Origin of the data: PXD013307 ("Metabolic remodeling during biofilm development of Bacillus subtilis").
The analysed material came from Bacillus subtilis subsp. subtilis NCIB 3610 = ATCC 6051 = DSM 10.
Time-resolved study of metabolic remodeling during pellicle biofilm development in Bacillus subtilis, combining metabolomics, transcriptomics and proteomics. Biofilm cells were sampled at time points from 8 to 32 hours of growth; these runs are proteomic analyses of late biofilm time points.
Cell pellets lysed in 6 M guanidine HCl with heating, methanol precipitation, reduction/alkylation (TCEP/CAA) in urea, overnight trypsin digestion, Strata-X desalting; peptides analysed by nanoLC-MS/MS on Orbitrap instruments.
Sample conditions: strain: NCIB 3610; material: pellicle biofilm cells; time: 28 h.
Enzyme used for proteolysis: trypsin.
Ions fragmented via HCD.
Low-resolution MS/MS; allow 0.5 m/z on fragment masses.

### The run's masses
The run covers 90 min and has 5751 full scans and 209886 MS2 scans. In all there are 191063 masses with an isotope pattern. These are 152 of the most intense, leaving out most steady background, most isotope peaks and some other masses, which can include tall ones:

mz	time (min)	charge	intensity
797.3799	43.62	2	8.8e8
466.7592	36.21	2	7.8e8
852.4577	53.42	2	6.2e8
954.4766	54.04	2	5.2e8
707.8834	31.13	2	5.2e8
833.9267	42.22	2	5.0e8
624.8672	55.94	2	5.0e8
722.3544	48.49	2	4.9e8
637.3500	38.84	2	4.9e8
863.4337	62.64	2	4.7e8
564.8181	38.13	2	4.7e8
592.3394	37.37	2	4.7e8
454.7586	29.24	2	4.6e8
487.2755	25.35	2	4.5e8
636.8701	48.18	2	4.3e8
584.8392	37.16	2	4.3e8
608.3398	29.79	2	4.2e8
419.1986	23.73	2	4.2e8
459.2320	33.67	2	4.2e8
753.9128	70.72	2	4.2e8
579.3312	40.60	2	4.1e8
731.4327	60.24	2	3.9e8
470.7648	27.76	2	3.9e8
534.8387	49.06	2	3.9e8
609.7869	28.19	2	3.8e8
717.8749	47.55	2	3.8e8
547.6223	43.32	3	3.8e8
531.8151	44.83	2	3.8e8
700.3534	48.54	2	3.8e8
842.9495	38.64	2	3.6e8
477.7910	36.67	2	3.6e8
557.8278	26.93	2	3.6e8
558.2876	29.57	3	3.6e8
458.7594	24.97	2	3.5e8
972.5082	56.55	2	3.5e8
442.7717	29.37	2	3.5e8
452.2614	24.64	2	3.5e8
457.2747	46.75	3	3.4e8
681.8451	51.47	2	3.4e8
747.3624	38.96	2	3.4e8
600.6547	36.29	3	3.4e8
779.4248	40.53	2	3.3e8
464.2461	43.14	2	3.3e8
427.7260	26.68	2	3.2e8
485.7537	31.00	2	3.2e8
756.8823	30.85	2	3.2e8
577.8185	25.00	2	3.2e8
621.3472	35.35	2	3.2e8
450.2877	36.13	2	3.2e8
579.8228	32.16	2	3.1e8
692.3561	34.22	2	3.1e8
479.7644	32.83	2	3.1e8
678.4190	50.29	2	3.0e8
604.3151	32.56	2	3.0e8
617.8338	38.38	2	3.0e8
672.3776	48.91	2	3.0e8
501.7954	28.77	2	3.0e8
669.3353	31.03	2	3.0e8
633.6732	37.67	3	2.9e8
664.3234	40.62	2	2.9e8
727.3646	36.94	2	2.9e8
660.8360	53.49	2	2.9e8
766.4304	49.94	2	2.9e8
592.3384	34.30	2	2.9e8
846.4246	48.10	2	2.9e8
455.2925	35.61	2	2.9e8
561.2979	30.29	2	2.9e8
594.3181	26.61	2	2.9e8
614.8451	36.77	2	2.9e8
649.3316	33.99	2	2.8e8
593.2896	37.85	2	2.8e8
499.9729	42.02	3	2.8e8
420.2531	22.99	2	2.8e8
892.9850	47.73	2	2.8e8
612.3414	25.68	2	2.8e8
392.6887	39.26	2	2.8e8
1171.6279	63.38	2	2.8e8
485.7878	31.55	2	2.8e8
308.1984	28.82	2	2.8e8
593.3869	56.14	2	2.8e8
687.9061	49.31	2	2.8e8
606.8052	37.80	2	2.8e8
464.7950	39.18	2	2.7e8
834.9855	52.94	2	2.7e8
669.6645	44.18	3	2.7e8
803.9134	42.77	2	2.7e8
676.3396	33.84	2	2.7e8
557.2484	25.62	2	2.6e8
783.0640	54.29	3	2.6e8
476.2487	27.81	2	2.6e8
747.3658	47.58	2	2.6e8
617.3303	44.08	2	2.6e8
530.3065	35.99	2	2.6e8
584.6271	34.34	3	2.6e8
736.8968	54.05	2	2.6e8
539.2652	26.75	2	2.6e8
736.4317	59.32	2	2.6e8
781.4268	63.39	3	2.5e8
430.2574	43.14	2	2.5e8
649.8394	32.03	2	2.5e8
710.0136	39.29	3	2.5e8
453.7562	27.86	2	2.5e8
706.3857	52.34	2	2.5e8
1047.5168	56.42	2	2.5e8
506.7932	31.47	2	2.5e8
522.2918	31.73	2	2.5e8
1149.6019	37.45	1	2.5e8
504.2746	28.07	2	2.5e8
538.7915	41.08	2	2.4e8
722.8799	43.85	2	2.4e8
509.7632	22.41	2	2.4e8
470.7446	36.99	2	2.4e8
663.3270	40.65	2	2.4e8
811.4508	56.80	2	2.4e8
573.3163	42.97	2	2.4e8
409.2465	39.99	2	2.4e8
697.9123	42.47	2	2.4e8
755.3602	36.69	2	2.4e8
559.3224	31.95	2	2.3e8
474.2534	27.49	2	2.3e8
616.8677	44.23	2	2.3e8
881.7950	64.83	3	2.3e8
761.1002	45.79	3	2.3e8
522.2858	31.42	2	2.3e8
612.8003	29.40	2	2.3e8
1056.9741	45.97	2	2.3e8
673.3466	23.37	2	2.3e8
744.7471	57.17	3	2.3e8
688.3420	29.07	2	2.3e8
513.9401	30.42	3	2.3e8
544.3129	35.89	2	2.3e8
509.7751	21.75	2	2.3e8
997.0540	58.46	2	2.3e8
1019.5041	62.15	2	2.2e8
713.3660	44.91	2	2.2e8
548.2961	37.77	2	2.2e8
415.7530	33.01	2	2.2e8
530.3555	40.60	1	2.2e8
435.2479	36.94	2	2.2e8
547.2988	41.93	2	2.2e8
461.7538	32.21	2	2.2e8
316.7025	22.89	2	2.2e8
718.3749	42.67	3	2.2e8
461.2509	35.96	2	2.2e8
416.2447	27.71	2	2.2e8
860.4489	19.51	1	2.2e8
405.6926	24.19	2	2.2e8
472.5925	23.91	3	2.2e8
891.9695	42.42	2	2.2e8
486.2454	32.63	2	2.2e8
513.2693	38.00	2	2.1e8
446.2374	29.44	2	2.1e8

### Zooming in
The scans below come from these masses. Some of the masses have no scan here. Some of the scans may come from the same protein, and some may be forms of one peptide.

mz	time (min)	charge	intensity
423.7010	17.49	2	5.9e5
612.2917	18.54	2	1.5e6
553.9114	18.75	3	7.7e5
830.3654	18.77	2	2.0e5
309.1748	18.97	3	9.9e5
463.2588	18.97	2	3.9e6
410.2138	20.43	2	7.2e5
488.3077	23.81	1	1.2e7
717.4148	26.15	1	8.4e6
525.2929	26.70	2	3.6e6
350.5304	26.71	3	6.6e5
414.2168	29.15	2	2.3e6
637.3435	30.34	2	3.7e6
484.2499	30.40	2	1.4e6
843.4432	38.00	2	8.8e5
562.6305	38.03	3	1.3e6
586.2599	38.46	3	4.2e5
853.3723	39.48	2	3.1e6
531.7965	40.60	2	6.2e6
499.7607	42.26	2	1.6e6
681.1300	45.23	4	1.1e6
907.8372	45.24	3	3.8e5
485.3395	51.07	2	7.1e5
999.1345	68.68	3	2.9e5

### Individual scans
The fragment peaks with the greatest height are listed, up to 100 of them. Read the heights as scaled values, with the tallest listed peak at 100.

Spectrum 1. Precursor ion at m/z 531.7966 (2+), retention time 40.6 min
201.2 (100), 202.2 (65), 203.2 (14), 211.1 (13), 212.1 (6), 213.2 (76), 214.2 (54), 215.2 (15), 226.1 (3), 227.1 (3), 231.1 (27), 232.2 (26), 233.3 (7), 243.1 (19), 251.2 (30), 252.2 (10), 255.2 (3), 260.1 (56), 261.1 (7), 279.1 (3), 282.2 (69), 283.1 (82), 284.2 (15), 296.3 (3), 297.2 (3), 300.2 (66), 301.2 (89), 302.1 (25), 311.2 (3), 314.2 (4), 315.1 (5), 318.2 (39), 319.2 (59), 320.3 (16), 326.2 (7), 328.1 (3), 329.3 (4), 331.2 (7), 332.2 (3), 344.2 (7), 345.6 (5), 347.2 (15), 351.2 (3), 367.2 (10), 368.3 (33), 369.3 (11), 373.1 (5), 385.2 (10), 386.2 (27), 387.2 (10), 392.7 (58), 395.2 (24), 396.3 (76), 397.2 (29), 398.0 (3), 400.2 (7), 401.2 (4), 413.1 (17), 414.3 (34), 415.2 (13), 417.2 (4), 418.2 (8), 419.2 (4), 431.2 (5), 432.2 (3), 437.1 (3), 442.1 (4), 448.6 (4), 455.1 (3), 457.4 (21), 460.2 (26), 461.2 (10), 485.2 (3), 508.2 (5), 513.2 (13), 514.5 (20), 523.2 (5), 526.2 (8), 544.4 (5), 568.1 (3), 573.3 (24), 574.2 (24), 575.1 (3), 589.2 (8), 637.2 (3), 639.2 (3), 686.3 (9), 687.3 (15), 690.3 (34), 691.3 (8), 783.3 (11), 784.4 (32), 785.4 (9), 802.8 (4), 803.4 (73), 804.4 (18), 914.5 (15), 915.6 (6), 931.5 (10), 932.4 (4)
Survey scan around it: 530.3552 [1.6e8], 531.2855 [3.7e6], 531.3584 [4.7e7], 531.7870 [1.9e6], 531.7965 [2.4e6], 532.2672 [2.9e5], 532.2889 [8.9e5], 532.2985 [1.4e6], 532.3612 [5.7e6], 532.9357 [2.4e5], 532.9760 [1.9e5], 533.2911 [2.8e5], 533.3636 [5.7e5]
Best match: MQLTELSIK (prob. 60%)
Annotated peaks: 803.4 y7, 260.1 b2 or y2, 690.3 y6, 460.2 y4, 243.1 b2-NH3 or y2-NH3, 804.4 y7 isotope, 347.2 y3, 914.5 y8-NH3, 931.5 y8, 461.2 y4 isotope, 589.2 y5, 691.3 y6 isotope, 915.6 y8-NH3 isotope, 373.1 b3, 345.6 y6^2, 932.4 y8 isotope

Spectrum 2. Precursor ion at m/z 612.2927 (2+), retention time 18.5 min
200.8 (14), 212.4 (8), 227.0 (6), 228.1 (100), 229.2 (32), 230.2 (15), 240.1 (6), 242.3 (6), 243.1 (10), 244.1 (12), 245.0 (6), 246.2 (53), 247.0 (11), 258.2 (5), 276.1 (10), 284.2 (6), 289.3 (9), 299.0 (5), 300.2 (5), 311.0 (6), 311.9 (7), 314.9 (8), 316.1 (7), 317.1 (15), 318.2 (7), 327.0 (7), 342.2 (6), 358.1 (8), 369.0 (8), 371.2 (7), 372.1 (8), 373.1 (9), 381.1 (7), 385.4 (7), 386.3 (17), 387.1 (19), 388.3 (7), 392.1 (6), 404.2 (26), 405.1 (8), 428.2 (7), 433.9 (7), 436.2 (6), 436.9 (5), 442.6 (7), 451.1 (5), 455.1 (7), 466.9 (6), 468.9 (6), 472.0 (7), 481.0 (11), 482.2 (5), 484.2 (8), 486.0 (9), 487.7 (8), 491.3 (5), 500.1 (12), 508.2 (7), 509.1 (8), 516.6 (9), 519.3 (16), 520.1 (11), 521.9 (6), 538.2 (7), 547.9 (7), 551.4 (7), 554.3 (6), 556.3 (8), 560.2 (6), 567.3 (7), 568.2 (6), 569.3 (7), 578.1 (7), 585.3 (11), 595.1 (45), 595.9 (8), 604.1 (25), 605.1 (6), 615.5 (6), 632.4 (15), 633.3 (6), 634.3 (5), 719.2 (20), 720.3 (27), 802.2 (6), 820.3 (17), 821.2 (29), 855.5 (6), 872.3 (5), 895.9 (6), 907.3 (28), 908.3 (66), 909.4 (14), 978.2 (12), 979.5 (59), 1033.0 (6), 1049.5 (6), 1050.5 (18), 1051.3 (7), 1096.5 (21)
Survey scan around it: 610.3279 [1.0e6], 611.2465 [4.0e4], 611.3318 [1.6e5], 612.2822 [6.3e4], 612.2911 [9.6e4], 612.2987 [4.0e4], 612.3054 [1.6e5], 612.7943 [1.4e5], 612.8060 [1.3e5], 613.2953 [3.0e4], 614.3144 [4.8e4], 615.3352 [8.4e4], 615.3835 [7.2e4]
Best match: SSAASTSLDQEK (prob. 99%)
Annotated peaks: 228.1 b3-H2O, 246.2 b3, 907.3 y8, 404.2 b5 or y3, 719.2 y6, 387.1 y3-NH3 or b5-NH3, 386.3 b5-H2O or y3-H2O, 820.3 y7 or b9, 519.3 y4, 632.4 y5, 317.1 b4, 978.2 y9, 276.1 y2, 633.3 y5 isotope, 299.0 b4-H2O, 258.2 y2-H2O

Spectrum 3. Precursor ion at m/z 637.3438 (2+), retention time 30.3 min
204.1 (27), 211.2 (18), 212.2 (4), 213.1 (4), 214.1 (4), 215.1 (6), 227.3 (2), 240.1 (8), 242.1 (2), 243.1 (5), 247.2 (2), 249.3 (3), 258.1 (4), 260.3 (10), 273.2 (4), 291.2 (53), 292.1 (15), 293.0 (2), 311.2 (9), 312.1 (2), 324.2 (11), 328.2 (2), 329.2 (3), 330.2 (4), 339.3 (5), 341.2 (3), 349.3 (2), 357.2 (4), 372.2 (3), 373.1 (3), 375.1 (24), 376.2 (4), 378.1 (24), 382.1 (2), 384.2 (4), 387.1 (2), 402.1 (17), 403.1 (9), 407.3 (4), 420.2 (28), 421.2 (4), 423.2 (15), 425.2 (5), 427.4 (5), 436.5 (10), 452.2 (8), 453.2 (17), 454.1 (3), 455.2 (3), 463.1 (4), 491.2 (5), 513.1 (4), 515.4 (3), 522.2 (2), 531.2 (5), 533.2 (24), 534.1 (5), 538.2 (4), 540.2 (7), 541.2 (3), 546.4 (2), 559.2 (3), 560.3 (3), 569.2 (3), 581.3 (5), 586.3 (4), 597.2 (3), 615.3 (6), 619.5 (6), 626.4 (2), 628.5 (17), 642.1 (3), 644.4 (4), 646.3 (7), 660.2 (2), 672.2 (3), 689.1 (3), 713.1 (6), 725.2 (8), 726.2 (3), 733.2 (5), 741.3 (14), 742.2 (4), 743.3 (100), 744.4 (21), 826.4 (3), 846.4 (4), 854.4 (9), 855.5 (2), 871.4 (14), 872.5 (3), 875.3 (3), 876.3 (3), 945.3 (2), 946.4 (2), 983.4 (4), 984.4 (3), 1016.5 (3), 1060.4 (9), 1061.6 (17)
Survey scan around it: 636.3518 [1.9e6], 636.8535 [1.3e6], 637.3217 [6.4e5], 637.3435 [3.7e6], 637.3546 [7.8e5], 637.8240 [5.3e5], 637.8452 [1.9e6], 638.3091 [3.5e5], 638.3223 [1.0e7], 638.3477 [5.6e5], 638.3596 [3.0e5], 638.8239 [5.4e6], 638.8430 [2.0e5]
Best match: [Gln->pyro-Glu]-QAGYKPIIESGK (prob. 99%)
Annotated peaks: 743.3 y7, 291.2 y3, 420.2 y4, 204.1 y2, 533.2 y5, 375.1 a4, 744.4 y7 isotope, 402.1 y4-H2O, 628.5 parent-H2O^2, 871.4 y8, 741.3 b7, 436.5 y8^2, 854.4 b8, 240.1 b3, 646.3 y6, 534.1 y5 isotope, 531.2 b5, 983.4 b9, 421.2 y4 isotope, 742.2 b7 isotope, 513.1 b5-H2O, 872.5 y8 isotope, 1016.5 y9-H2O, 984.4 b9 isotope, 855.5 b8 isotope

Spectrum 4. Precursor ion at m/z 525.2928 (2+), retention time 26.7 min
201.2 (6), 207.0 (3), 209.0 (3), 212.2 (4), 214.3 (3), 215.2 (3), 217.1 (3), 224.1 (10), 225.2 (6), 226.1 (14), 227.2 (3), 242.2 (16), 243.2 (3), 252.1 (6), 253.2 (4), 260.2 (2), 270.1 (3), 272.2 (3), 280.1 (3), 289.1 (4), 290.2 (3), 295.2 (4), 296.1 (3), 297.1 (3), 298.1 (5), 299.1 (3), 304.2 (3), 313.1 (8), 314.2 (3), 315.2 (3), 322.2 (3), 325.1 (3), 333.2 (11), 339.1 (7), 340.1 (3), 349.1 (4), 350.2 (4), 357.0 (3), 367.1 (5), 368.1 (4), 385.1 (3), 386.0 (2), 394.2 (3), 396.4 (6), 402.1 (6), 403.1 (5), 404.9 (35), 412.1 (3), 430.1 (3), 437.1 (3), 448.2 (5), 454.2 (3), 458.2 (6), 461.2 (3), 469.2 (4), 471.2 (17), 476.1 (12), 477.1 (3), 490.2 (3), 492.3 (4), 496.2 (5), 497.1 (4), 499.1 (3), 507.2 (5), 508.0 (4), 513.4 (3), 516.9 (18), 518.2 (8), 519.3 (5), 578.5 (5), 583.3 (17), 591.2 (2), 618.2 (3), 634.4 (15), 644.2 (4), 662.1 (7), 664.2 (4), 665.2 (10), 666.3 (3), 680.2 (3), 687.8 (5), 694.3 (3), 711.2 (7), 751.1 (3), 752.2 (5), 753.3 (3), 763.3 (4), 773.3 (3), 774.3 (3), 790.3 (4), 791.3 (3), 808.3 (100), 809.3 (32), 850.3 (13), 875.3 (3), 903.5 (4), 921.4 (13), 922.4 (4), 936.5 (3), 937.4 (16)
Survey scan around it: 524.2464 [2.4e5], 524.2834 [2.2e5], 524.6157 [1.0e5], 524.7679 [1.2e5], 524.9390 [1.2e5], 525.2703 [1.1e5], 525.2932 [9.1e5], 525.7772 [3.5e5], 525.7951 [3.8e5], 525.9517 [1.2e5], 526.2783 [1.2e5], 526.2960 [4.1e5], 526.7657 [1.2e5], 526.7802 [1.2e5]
Best match: KLPQSYWK (prob. 99%)
Annotated peaks: 808.3 y6, 404.9 y6^2, 809.3 y6 isotope, 583.3 y4, 242.2 b2, 921.4 y7, 333.2 y2, 224.1 b2-H2O, 339.1 b3, 711.2 y5, 496.2 y3, 922.4 y7 isotope, 322.2 b3-NH3

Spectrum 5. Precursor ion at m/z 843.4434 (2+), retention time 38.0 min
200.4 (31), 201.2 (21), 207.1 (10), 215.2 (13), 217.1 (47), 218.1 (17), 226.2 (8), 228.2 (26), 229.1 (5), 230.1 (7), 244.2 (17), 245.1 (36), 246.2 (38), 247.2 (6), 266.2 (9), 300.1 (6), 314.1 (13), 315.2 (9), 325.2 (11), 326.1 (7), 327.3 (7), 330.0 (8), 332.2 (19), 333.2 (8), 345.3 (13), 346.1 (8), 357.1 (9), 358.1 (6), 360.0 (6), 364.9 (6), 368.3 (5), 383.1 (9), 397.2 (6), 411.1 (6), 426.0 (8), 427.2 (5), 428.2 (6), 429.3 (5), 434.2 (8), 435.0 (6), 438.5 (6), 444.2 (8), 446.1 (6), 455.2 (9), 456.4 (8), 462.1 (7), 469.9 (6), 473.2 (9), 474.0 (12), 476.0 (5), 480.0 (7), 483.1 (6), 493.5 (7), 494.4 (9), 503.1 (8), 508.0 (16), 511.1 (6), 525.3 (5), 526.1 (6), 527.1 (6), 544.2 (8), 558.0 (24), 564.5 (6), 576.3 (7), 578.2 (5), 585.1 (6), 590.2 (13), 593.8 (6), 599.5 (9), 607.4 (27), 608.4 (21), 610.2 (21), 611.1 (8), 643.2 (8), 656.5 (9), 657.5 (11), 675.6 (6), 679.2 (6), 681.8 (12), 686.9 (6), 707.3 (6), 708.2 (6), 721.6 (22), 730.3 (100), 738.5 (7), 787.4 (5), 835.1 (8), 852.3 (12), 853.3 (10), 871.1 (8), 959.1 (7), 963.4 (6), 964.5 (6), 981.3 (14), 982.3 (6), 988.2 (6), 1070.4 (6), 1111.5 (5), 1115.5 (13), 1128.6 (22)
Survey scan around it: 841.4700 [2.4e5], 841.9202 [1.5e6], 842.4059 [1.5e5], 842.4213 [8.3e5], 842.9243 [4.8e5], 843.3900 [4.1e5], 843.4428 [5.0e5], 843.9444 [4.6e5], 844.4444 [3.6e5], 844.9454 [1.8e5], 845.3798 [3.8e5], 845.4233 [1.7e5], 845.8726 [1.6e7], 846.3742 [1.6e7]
Best match: NLPFSFQNQHQVVK (prob. 99%)
Annotated peaks: 730.3 y12^2, 246.2 y2, 200.4 a2, 228.2 b2, 610.2 y5, 345.3 y3, 852.3 y7, 325.2 b3, 455.2 b4-NH3 or y4-H2O, 473.2 y4, 444.2 a4, 611.1 y5 isotope, 738.5 y6

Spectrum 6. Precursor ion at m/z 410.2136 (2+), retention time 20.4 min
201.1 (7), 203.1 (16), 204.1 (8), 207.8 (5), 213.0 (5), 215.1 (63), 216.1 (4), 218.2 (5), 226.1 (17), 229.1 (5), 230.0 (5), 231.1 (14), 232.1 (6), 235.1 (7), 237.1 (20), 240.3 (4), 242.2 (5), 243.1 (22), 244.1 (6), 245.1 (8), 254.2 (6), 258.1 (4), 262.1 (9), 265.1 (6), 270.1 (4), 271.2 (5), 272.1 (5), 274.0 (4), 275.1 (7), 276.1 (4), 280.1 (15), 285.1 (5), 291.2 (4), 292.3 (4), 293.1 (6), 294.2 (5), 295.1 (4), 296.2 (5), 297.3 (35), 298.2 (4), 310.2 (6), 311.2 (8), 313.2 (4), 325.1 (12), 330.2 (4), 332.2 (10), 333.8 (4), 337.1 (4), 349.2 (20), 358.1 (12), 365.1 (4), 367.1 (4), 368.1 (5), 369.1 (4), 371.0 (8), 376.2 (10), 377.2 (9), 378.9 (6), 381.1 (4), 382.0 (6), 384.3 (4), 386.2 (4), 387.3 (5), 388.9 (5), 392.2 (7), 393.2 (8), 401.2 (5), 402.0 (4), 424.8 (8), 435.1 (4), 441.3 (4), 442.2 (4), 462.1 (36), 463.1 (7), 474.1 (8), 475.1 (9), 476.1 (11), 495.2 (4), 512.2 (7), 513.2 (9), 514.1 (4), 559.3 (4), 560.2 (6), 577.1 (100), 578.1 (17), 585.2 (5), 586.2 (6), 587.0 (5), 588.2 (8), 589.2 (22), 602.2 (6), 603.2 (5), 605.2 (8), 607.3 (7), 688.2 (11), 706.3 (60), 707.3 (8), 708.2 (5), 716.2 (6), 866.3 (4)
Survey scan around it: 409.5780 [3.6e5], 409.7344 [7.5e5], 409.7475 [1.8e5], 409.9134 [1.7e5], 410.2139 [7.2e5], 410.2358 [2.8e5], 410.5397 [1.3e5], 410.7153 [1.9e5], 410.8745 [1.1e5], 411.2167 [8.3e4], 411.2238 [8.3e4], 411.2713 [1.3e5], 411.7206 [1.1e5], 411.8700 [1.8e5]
Best match: LEDLSSR (prob. 98%)
Annotated peaks: 577.1 y5, 215.1 a2, 706.3 y6, 462.1 y4, 243.1 b2, 349.2 y3, 578.1 y5 isotope, 358.1 b3, 262.1 y2, 245.1 y2-NH3, 707.3 y6 isotope, 463.1 y4 isotope, 559.3 y5-H2O, 330.2 a3

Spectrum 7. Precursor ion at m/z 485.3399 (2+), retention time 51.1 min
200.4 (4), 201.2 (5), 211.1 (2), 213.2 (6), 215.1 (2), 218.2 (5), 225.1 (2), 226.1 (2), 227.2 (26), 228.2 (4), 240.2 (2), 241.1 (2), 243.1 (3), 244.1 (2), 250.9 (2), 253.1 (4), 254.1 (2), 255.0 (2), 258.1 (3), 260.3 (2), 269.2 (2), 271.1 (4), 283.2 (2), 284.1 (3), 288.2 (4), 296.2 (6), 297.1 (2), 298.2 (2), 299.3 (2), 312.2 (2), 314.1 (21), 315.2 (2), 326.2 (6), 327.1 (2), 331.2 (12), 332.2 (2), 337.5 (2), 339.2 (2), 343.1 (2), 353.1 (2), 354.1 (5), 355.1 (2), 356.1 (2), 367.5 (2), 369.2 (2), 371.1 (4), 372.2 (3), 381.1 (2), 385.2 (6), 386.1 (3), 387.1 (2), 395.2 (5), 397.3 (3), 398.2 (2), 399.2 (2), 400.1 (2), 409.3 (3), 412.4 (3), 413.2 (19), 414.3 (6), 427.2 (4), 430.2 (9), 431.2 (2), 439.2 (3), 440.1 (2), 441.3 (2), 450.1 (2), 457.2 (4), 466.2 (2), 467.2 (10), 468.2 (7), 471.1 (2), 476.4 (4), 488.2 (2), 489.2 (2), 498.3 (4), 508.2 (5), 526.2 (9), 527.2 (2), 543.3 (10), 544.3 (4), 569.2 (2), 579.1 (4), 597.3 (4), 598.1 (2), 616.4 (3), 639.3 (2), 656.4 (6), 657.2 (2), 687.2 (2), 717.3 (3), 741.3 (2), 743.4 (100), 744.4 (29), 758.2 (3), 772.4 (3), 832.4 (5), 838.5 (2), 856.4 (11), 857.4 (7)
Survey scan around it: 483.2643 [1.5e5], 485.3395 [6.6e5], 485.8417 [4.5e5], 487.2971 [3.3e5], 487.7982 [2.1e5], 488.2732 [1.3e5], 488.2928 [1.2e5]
Best match: IISIIVLAK (prob. 99%)
Annotated peaks: 743.4 y7, 744.4 y7 isotope, 227.2 b2, 314.1 b3, 413.2 y4-NH3, 331.2 y3, 856.4 y8, 543.3 y5, 430.2 y4, 526.2 y5-NH3, 857.4 y8 isotope, 296.2 b3-H2O, 656.4 y6, 414.3 y4-NH3 isotope, 218.2 y2, 427.2 b4, 544.3 y5 isotope, 409.3 b4-H2O, 527.2 y5-NH3 isotope, 657.2 y6 isotope, 431.2 y4 isotope

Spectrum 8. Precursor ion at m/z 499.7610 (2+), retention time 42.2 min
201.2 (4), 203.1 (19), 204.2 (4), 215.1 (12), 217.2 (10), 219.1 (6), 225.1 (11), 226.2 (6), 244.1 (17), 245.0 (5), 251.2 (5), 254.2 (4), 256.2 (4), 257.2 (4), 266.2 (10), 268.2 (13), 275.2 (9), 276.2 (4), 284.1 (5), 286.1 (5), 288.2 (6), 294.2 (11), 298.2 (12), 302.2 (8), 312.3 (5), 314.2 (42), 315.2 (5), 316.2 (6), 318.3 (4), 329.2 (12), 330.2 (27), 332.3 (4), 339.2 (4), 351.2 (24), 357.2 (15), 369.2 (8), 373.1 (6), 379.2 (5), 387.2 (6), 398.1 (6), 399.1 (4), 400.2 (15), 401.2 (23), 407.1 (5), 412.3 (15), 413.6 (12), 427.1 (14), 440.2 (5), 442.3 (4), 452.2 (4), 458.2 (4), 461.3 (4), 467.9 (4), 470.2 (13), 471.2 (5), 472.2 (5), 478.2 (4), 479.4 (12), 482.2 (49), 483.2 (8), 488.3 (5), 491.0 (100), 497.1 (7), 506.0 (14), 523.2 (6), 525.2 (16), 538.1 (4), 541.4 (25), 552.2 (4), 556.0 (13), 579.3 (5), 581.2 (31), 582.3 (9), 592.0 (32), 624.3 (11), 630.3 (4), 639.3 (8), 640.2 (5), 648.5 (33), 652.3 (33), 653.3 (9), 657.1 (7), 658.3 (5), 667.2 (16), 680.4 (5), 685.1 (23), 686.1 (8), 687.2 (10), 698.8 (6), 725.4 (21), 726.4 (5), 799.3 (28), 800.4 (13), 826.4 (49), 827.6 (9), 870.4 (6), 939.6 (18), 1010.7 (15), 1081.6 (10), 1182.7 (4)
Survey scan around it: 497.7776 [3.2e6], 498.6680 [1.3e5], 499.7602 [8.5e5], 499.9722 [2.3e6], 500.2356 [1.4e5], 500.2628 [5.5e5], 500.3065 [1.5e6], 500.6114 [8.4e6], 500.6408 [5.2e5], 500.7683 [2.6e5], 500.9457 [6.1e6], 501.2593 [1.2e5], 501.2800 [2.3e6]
Best match: QAFAVMGFK (prob. 99%)
Annotated peaks: 491.0 parent-H2O^2, 482.2 y4, 652.3 y6, 581.2 y5, 799.3 y7, 330.2 b3-NH3, 351.2 y3, 401.2 b4-NH3, 400.2 b4-H2O or y7^2, 800.4 y7 isotope, 329.2 b3-H2O, 294.2 y2, 582.3 y5 isotope, 653.3 y6 isotope, 483.2 y4 isotope, 870.4 y8, 630.3 b6-H2O

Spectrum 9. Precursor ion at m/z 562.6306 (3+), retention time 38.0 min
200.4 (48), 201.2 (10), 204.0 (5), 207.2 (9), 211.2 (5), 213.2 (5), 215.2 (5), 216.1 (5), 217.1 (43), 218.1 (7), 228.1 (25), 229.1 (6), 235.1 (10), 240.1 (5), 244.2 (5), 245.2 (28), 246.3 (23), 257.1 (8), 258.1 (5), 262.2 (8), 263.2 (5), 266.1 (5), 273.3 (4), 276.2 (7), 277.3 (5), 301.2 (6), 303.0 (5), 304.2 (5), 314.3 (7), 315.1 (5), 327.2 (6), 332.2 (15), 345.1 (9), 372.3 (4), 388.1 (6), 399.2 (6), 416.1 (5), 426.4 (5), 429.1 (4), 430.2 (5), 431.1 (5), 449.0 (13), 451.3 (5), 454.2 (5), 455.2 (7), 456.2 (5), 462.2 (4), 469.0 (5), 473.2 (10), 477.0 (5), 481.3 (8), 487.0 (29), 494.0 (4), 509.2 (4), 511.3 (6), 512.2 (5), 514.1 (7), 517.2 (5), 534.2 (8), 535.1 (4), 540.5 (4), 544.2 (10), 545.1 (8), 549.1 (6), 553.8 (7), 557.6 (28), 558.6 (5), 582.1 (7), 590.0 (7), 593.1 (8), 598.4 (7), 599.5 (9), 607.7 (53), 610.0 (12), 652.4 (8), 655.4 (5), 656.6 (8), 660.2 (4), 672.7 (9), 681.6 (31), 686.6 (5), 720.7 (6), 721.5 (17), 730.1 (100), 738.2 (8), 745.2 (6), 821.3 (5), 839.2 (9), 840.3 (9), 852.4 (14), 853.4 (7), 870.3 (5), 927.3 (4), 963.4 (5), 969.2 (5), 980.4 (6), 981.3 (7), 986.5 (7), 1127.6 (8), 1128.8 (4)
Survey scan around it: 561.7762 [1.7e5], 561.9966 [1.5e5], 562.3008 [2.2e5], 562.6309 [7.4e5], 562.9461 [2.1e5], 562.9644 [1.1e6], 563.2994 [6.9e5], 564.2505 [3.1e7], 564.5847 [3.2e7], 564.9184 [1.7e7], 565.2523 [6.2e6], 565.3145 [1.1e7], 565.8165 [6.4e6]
Same neutral mass as scan 5, in a different charge state and at about the same time. Recurring here: that scan's b2, y3, y4, y7 and y12^2.
Best match: NLPFSFQNQHQVVK (prob. 99%)
Annotated peaks: 730.1 y12^2, 607.7 y10^2 or b10^2, 200.4 a2, 681.6 y11^2, 487.0 y12^3, 228.1 b2, 852.4 y7, 473.2 y4, 345.1 y3, 1127.6 y9, 853.4 y7 isotope, 1128.8 y9 isotope

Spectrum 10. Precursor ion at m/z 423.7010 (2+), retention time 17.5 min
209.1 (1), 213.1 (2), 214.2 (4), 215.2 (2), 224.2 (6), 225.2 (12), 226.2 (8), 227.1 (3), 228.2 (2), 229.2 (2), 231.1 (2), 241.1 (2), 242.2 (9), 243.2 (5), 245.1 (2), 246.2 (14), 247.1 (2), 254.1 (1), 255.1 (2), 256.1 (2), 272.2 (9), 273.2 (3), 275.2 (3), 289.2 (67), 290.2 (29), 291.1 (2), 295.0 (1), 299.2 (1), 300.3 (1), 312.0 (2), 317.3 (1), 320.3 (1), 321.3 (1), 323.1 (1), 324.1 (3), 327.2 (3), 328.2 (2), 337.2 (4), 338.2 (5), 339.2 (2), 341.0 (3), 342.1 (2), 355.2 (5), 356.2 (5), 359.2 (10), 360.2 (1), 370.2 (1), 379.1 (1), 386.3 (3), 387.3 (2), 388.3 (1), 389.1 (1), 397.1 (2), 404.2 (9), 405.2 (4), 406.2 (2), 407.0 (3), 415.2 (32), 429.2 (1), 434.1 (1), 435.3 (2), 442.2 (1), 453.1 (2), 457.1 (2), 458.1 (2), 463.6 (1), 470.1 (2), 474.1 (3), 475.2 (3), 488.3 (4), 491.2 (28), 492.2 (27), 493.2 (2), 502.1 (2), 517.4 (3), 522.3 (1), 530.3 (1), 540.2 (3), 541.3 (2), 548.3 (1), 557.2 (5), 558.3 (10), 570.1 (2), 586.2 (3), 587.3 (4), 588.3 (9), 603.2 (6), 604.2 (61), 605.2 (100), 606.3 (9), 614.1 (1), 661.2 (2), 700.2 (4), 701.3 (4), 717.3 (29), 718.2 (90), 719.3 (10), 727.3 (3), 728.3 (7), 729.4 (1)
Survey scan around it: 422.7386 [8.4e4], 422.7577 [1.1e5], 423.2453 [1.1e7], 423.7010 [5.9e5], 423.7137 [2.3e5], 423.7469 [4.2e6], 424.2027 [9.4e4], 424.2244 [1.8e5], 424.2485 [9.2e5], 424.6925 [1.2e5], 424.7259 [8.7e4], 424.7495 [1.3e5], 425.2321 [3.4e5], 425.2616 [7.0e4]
Best match: ENDELAR (prob. 85%)
Annotated peaks: 717.3 y6, 246.2 y2, 359.2 y3 or b3, 603.2 y5, 341.0 b3-H2O

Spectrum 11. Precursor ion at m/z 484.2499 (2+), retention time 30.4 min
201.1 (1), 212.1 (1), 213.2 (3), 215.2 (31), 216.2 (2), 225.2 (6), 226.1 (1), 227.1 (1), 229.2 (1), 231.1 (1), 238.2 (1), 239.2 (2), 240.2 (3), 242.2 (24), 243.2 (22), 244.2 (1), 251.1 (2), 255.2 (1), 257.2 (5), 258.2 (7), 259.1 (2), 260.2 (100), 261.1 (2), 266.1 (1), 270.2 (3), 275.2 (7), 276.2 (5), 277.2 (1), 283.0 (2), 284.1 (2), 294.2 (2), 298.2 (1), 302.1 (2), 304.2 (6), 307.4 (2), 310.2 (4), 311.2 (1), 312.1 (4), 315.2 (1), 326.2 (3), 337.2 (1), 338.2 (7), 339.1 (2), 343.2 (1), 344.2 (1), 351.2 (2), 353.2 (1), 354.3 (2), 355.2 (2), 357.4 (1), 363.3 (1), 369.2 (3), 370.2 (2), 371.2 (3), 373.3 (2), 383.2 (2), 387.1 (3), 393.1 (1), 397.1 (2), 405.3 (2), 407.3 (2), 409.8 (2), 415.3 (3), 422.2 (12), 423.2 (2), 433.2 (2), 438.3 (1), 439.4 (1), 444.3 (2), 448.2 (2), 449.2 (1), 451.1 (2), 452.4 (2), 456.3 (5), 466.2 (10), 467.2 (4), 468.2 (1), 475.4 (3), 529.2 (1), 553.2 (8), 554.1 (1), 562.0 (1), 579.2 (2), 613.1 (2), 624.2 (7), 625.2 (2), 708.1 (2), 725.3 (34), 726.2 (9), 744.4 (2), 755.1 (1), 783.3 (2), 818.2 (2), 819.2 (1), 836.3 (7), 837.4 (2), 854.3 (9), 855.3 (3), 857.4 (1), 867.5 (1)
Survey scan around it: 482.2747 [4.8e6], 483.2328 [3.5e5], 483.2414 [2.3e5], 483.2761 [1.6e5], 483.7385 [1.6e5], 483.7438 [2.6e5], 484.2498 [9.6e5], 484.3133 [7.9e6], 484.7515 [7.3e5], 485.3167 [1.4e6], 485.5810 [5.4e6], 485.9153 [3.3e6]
Best match: LETAMFQK (prob. 99%)
Annotated peaks: 725.3 y6, 215.2 a2, 422.2 y3, 854.3 y7, 726.2 y6 isotope, 553.2 y4, 624.2 y5, 836.3 y7-H2O, 225.2 b2-H2O, 326.2 b3-H2O, 855.3 y7 isotope, 415.3 b4, 837.4 y7-H2O isotope, 423.2 y3 isotope, 625.2 y5 isotope, 554.1 y4 isotope

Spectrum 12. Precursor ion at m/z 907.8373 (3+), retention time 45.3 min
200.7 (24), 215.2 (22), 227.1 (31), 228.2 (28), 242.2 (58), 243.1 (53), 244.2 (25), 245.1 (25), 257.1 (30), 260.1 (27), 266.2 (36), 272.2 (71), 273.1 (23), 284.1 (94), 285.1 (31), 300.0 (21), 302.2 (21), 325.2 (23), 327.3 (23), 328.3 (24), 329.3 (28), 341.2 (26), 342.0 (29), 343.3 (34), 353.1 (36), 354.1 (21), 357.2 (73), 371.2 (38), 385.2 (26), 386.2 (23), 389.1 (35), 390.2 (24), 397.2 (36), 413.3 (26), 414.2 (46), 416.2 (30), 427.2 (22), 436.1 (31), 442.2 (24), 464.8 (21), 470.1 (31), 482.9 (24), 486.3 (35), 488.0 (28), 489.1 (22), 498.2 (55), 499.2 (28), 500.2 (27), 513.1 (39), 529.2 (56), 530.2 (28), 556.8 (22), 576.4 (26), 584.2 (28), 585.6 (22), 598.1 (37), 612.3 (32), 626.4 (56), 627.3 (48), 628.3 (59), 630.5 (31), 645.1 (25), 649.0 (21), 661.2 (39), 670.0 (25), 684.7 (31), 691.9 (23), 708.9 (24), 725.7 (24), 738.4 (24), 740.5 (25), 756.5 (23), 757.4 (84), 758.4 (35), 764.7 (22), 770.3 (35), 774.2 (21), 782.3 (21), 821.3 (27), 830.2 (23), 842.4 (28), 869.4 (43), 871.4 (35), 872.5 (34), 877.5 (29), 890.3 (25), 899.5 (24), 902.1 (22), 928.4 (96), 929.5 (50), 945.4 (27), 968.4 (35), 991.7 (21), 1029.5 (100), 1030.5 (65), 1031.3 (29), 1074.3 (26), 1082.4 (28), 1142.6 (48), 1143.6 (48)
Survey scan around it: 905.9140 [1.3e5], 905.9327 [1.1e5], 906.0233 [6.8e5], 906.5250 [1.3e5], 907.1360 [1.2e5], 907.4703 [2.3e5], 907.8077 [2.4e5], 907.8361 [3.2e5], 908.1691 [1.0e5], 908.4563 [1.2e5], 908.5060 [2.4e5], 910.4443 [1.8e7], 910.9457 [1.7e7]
Best match: LKDPSSAAVVGGQQAGLLTGPLYTIHK (prob. 99%)
Annotated peaks: 1029.5 y9, 928.4 y8, 284.1 y2, 357.2 b3, 1030.5 y9 isotope, 628.3 b6, 242.2 b2, 498.2 y4, 929.5 y8 isotope, 1142.6 y10, 869.4 b9, 661.2 y5, 397.2 y3, 266.2 y2-H2O, 770.3 b8, 871.4 y7, 968.4 b10, 877.5 y17^2, 670.0 b14^2, 902.1 parent-H2O^3, 774.2 y6

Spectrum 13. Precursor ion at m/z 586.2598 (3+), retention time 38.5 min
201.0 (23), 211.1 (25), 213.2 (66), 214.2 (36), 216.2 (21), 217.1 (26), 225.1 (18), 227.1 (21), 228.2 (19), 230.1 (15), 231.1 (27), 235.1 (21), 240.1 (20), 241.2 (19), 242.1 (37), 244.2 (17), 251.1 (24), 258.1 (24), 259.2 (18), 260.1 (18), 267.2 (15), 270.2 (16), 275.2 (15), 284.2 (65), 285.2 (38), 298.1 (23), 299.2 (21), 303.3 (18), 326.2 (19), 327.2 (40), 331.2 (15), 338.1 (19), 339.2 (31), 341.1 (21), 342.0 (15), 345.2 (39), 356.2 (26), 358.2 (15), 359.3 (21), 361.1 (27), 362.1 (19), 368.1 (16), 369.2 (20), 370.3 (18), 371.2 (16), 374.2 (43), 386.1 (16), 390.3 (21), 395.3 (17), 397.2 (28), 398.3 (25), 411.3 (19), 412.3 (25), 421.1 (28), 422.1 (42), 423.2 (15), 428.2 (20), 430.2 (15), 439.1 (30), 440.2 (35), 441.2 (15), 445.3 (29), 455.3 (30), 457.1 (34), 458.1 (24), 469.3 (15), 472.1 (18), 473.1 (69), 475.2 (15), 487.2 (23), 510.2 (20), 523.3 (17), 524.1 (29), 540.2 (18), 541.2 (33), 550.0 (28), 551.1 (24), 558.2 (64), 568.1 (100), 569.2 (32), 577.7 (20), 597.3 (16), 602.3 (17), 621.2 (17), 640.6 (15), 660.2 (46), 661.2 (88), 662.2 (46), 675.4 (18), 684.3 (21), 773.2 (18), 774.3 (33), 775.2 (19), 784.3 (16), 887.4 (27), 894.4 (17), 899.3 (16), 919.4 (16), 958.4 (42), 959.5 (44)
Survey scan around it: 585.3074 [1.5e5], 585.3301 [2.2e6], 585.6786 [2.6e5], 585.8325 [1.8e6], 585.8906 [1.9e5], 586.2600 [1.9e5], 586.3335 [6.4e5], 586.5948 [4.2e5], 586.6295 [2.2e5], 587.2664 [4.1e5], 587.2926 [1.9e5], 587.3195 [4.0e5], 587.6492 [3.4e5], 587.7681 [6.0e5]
Best match: EEMSSFFDYSIHHK (prob. 90%)
Annotated peaks: 284.2 y2, 524.1 y8^2, 421.1 y3, 231.1 a2, 487.2 b8^2, 684.3 y11^2, 621.2 y5, 784.3 y6, 597.3 y9^2

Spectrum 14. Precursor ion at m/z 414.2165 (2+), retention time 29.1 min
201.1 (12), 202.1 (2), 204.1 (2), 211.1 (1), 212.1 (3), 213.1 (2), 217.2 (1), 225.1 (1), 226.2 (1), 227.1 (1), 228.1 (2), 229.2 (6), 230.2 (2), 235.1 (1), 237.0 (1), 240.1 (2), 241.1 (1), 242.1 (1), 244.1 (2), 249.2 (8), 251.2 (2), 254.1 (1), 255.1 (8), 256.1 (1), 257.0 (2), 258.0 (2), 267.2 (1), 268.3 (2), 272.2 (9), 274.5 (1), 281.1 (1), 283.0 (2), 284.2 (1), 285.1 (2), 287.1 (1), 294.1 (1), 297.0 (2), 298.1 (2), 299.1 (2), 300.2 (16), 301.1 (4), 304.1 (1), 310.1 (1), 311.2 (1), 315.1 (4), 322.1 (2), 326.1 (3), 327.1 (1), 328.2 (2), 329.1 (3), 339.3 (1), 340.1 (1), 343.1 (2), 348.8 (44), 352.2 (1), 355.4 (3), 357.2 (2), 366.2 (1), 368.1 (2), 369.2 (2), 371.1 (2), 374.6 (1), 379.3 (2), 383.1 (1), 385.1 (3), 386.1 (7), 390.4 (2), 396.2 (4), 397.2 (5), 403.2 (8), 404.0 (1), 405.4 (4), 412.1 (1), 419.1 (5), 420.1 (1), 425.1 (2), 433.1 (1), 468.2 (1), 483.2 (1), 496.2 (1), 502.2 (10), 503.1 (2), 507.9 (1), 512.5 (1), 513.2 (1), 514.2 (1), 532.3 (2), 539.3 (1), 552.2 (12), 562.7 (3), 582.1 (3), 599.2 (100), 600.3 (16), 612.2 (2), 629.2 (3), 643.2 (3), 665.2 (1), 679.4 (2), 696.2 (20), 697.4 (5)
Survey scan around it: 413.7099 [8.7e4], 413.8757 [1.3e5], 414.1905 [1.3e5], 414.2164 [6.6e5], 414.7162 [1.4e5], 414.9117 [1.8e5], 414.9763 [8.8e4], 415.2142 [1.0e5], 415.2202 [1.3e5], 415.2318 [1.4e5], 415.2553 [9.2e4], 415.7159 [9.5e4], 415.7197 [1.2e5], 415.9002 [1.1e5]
Best match: MPPVMPR (prob. 99%)
Annotated peaks: 599.2 y5, 348.8 y6^2, 696.2 y6, 300.2 y5^2, 600.3 y5 isotope, 201.1 a2, 502.2 y4, 272.2 y2, 255.1 y2-NH3, 403.2 y3, 386.1 y3-NH3, 229.2 b2, 697.4 y6 isotope, 326.1 b3, 503.1 y4 isotope

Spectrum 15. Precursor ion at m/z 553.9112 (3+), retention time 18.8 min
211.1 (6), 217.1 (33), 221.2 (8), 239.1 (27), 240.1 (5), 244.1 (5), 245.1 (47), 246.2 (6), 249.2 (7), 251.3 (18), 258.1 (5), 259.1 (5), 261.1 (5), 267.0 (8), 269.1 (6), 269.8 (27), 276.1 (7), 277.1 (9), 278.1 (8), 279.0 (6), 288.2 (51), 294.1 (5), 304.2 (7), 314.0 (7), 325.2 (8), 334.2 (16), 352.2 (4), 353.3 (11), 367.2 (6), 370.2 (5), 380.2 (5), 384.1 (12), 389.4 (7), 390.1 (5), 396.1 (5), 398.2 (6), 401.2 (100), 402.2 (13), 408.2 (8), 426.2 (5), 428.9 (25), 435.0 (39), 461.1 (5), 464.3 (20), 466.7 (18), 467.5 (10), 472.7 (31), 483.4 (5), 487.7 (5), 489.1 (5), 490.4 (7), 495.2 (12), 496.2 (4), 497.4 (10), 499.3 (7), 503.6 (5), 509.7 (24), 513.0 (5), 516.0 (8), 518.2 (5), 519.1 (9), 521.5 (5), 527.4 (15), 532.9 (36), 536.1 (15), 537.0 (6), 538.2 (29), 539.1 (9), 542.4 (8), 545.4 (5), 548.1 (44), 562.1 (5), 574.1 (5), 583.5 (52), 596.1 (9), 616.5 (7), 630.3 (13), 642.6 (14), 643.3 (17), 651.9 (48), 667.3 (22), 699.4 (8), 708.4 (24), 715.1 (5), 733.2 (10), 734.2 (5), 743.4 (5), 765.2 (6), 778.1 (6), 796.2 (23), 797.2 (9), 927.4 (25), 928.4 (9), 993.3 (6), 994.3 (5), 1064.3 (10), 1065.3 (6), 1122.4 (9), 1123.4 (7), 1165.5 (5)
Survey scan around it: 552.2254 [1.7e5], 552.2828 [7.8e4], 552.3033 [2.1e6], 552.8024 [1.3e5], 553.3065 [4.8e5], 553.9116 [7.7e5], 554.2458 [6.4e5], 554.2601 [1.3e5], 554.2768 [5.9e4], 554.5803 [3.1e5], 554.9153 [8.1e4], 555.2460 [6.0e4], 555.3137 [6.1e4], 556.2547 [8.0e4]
Best match: DELHTHMEEHPER (prob. 99%)
Annotated peaks: 401.2 y3, 583.5 y9^2, 651.9 y10^2, 245.1 b2, 548.1 parent-H2O^3, 435.0 y10^3, 532.9 y8^2, 217.1 a2, 472.7 y11^3, 538.2 y4, 269.8 y4^2, 927.4 y7, 708.4 y11^2, 796.2 y6, 667.3 y5, 464.3 y7^2, 334.2 y5^2, 402.2 y3 isotope, 630.3 b10^2, 495.2 b4, 1064.3 y8, 733.2 b6, 497.4 b8^2, 928.4 y7 isotope, 539.1 y4 isotope, 1122.4 b9, 596.1 b5, 797.2 y6 isotope, 699.4 y11-H2O^2, 1123.4 b9 isotope, 1065.3 y8 isotope, 367.2 b6^2, 993.3 b8, 734.2 b6 isotope, 743.4 b12^2, 1165.5 y9, 496.2 b4 isotope

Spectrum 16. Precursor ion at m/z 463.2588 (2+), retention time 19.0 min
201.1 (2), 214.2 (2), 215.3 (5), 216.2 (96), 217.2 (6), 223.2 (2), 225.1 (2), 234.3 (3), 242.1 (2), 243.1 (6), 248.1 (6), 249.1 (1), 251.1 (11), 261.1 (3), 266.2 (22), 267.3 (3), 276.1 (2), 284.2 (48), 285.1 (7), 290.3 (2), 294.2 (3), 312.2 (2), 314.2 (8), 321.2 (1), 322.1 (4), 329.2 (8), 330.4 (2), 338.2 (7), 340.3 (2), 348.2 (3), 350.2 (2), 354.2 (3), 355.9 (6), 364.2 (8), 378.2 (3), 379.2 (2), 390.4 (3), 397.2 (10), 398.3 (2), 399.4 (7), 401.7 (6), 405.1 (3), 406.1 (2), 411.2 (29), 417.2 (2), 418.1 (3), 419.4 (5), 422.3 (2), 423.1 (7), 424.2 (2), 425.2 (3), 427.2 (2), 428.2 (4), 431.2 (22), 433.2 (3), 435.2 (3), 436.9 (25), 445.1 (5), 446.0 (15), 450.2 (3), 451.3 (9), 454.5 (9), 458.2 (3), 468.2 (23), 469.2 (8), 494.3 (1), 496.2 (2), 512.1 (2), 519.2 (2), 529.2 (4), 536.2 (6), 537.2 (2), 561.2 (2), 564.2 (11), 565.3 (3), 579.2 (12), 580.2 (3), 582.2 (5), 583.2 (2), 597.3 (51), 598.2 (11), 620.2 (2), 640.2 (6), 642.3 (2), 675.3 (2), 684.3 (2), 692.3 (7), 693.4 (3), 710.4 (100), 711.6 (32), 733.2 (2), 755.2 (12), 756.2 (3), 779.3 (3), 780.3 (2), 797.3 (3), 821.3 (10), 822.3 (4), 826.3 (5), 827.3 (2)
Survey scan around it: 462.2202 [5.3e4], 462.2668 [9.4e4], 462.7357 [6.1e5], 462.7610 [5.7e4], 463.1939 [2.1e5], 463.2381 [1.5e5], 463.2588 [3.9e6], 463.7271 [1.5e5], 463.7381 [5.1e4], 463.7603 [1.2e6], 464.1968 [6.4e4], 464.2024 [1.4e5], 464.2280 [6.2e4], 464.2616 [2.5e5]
Best match: SQIEAIHK (prob. 99%)
Annotated peaks: 710.4 y6, 216.2 b2, 597.3 y5, 284.2 y2, 711.6 y6 isotope, 468.2 y4, 266.2 y2-H2O, 598.2 y5 isotope, 397.2 y3, 451.3 y4-NH3, 454.5 parent-H2O^2, 469.2 y4 isotope, 329.2 b3, 529.2 b5, 779.3 b7, 458.2 b4, 398.3 y3 isotope, 780.3 b7 isotope

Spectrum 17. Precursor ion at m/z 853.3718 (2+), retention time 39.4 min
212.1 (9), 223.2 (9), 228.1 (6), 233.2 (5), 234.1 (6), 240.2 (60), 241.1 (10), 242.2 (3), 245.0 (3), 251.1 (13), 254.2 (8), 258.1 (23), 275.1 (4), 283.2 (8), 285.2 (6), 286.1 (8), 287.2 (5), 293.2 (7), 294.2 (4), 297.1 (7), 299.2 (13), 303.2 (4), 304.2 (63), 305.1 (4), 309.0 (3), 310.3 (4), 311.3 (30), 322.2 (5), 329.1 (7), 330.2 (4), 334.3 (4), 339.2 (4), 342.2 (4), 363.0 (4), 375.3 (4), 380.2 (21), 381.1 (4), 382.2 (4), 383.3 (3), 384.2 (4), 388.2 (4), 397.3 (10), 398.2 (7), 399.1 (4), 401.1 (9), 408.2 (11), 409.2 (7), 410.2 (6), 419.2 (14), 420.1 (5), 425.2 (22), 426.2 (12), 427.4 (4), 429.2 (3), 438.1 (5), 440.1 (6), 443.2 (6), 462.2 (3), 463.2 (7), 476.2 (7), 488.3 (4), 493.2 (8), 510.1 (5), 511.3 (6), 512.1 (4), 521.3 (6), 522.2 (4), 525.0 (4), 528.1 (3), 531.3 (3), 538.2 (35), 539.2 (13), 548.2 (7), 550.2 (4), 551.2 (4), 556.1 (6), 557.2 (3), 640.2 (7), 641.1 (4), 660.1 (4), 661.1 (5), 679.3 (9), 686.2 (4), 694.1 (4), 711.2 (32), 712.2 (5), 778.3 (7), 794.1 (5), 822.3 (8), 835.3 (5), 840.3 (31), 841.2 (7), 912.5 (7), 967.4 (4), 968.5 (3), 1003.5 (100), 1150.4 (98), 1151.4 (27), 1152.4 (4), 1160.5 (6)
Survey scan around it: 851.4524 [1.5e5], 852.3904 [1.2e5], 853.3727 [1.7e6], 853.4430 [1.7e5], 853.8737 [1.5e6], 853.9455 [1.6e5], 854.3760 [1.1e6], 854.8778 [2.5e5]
Best match: EQANLFYEYEDER (prob. 99%)
Annotated peaks: 1003.5 y7, 1150.4 y8, 304.2 y2, 240.2 b2-H2O, 538.2 b5-H2O, 711.2 y5, 840.3 y6, 311.3 b3-H2O, 1151.4 y8 isotope, 258.1 b2, 425.2 b4-H2O, 419.2 y3, 401.1 y3-H2O, 822.3 y6-H2O, 286.1 y2-H2O, 329.1 b3, 548.2 y4, 841.2 y6 isotope, 443.2 b4, 712.2 y5 isotope, 420.1 y3 isotope

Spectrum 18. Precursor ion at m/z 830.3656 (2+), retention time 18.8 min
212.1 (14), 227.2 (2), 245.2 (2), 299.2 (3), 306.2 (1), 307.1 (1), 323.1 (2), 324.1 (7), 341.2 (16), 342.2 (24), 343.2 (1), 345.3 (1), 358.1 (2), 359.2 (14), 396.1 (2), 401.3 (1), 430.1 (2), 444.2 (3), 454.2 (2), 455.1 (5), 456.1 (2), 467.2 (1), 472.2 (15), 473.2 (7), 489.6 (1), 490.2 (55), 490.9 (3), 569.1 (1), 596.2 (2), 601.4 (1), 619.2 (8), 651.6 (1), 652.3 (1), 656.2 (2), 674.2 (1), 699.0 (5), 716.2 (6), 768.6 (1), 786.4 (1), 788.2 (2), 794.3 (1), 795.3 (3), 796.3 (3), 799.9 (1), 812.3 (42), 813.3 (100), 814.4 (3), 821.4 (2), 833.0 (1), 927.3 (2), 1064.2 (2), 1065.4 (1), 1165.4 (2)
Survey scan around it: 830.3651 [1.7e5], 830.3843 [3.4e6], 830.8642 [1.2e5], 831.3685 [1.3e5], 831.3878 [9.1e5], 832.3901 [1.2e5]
Best match: DELHTHMEEHPER (prob. 90%)
Annotated peaks: 341.2 b3-NH3, 455.1 y7-H2O^2, 796.3 y6, 821.4 parent-H2O^2, 227.2 b2-H2O

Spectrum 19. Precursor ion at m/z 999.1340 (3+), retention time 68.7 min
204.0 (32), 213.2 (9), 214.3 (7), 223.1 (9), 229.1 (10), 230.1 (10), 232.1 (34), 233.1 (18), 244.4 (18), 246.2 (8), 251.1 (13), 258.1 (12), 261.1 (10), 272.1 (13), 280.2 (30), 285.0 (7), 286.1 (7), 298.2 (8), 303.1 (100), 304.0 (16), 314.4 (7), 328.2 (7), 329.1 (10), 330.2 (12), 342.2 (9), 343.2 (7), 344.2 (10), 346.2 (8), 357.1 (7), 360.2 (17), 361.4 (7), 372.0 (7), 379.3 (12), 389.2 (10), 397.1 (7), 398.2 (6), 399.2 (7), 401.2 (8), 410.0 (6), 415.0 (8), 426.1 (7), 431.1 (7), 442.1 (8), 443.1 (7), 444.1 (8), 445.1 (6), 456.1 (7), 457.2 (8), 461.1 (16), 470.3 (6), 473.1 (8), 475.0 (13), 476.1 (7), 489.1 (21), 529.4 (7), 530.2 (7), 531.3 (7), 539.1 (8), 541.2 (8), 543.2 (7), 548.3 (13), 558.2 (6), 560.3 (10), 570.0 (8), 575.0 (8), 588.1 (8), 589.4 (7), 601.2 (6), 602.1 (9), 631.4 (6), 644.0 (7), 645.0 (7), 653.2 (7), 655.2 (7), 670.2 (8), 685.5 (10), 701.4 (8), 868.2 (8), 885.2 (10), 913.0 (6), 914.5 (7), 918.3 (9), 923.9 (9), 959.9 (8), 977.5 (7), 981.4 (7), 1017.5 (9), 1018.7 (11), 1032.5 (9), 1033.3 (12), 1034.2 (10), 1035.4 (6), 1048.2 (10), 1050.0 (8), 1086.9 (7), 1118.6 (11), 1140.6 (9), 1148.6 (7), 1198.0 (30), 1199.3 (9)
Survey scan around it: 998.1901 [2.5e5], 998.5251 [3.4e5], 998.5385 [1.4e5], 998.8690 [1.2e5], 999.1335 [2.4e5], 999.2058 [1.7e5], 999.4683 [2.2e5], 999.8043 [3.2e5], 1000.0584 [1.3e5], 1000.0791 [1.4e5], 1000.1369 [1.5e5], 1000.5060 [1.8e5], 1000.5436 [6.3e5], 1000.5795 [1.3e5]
Best match: C[Carbamidomethyl]AAWIDDVFAAFEETDHTNTLLDNVK (prob. 99%)
Annotated peaks: 303.1 b3, 232.1 b2, 204.0 a2, 1198.0 y21^2, 489.1 b4, 360.2 y3, 461.1 a4, 1033.3 y18^2, 229.1 y2-NH3, 923.9 y16^2, 1017.5 y9, 342.2 y3-H2O, 457.2 y4-H2O, 701.4 y6, 246.2 y2, 285.0 b3-H2O

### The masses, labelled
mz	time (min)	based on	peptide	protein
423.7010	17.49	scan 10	ENDELAR	bshC
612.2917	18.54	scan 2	SSAASTSLDQEK	bshC
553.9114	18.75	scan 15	DELHTHMEEHPER	bshC
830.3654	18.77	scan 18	DELHTHMEEHPER	bshC
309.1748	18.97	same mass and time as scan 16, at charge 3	SQIEAIHK	bshC
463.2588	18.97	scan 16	SQIEAIHK	bshC
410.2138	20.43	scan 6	LEDLSSR	bshC
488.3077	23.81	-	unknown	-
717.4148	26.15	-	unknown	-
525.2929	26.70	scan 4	KLPQSYWK	bshC
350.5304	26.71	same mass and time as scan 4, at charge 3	KLPQSYWK	bshC
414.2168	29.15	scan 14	MPPVMPR	bshC
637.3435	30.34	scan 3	[Gln->pyro-Glu]-QAGYKPIIESGK	bshC
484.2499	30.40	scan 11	LETAMFQK	bshC
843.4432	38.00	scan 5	NLPFSFQNQHQVVK	bshC
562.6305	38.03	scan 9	NLPFSFQNQHQVVK	bshC
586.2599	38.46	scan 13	EEMSSFFDYSIHHK	bshC
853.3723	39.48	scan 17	EQANLFYEYEDER	bshC
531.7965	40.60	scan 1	MQLTELSIK (uncertain)	bshC, if the peptide is right
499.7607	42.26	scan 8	QAFAVMGFK	bshC
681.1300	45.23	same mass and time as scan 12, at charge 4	LKDPSSAAVVGGQQAGLLTGPLYTIHK	bshC
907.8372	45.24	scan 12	LKDPSSAAVVGGQQAGLLTGPLYTIHK	bshC
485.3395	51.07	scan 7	IISIIVLAK	bshC
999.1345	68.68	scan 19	C[Carbamidomethyl]AAWIDDVFAAFEETDHTNTLLDNVK	bshC

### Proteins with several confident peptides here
- Scans 2, 3, 4, 5, 6, 7, 8, 9, 10, 11, 12, 13, 14, 15, 16, 17, 18 and 19: 16 peptides of Putative cysteine ligase BshC (bshC, P55342). These scans cover residues 23-36, 43-49, 79-114, 155-162, 164-201, 240-247, 251-257, 268-292, 314-326, 362-377, 431-438 and 525-538 of its 539 residues. Scan 1 may belong here too.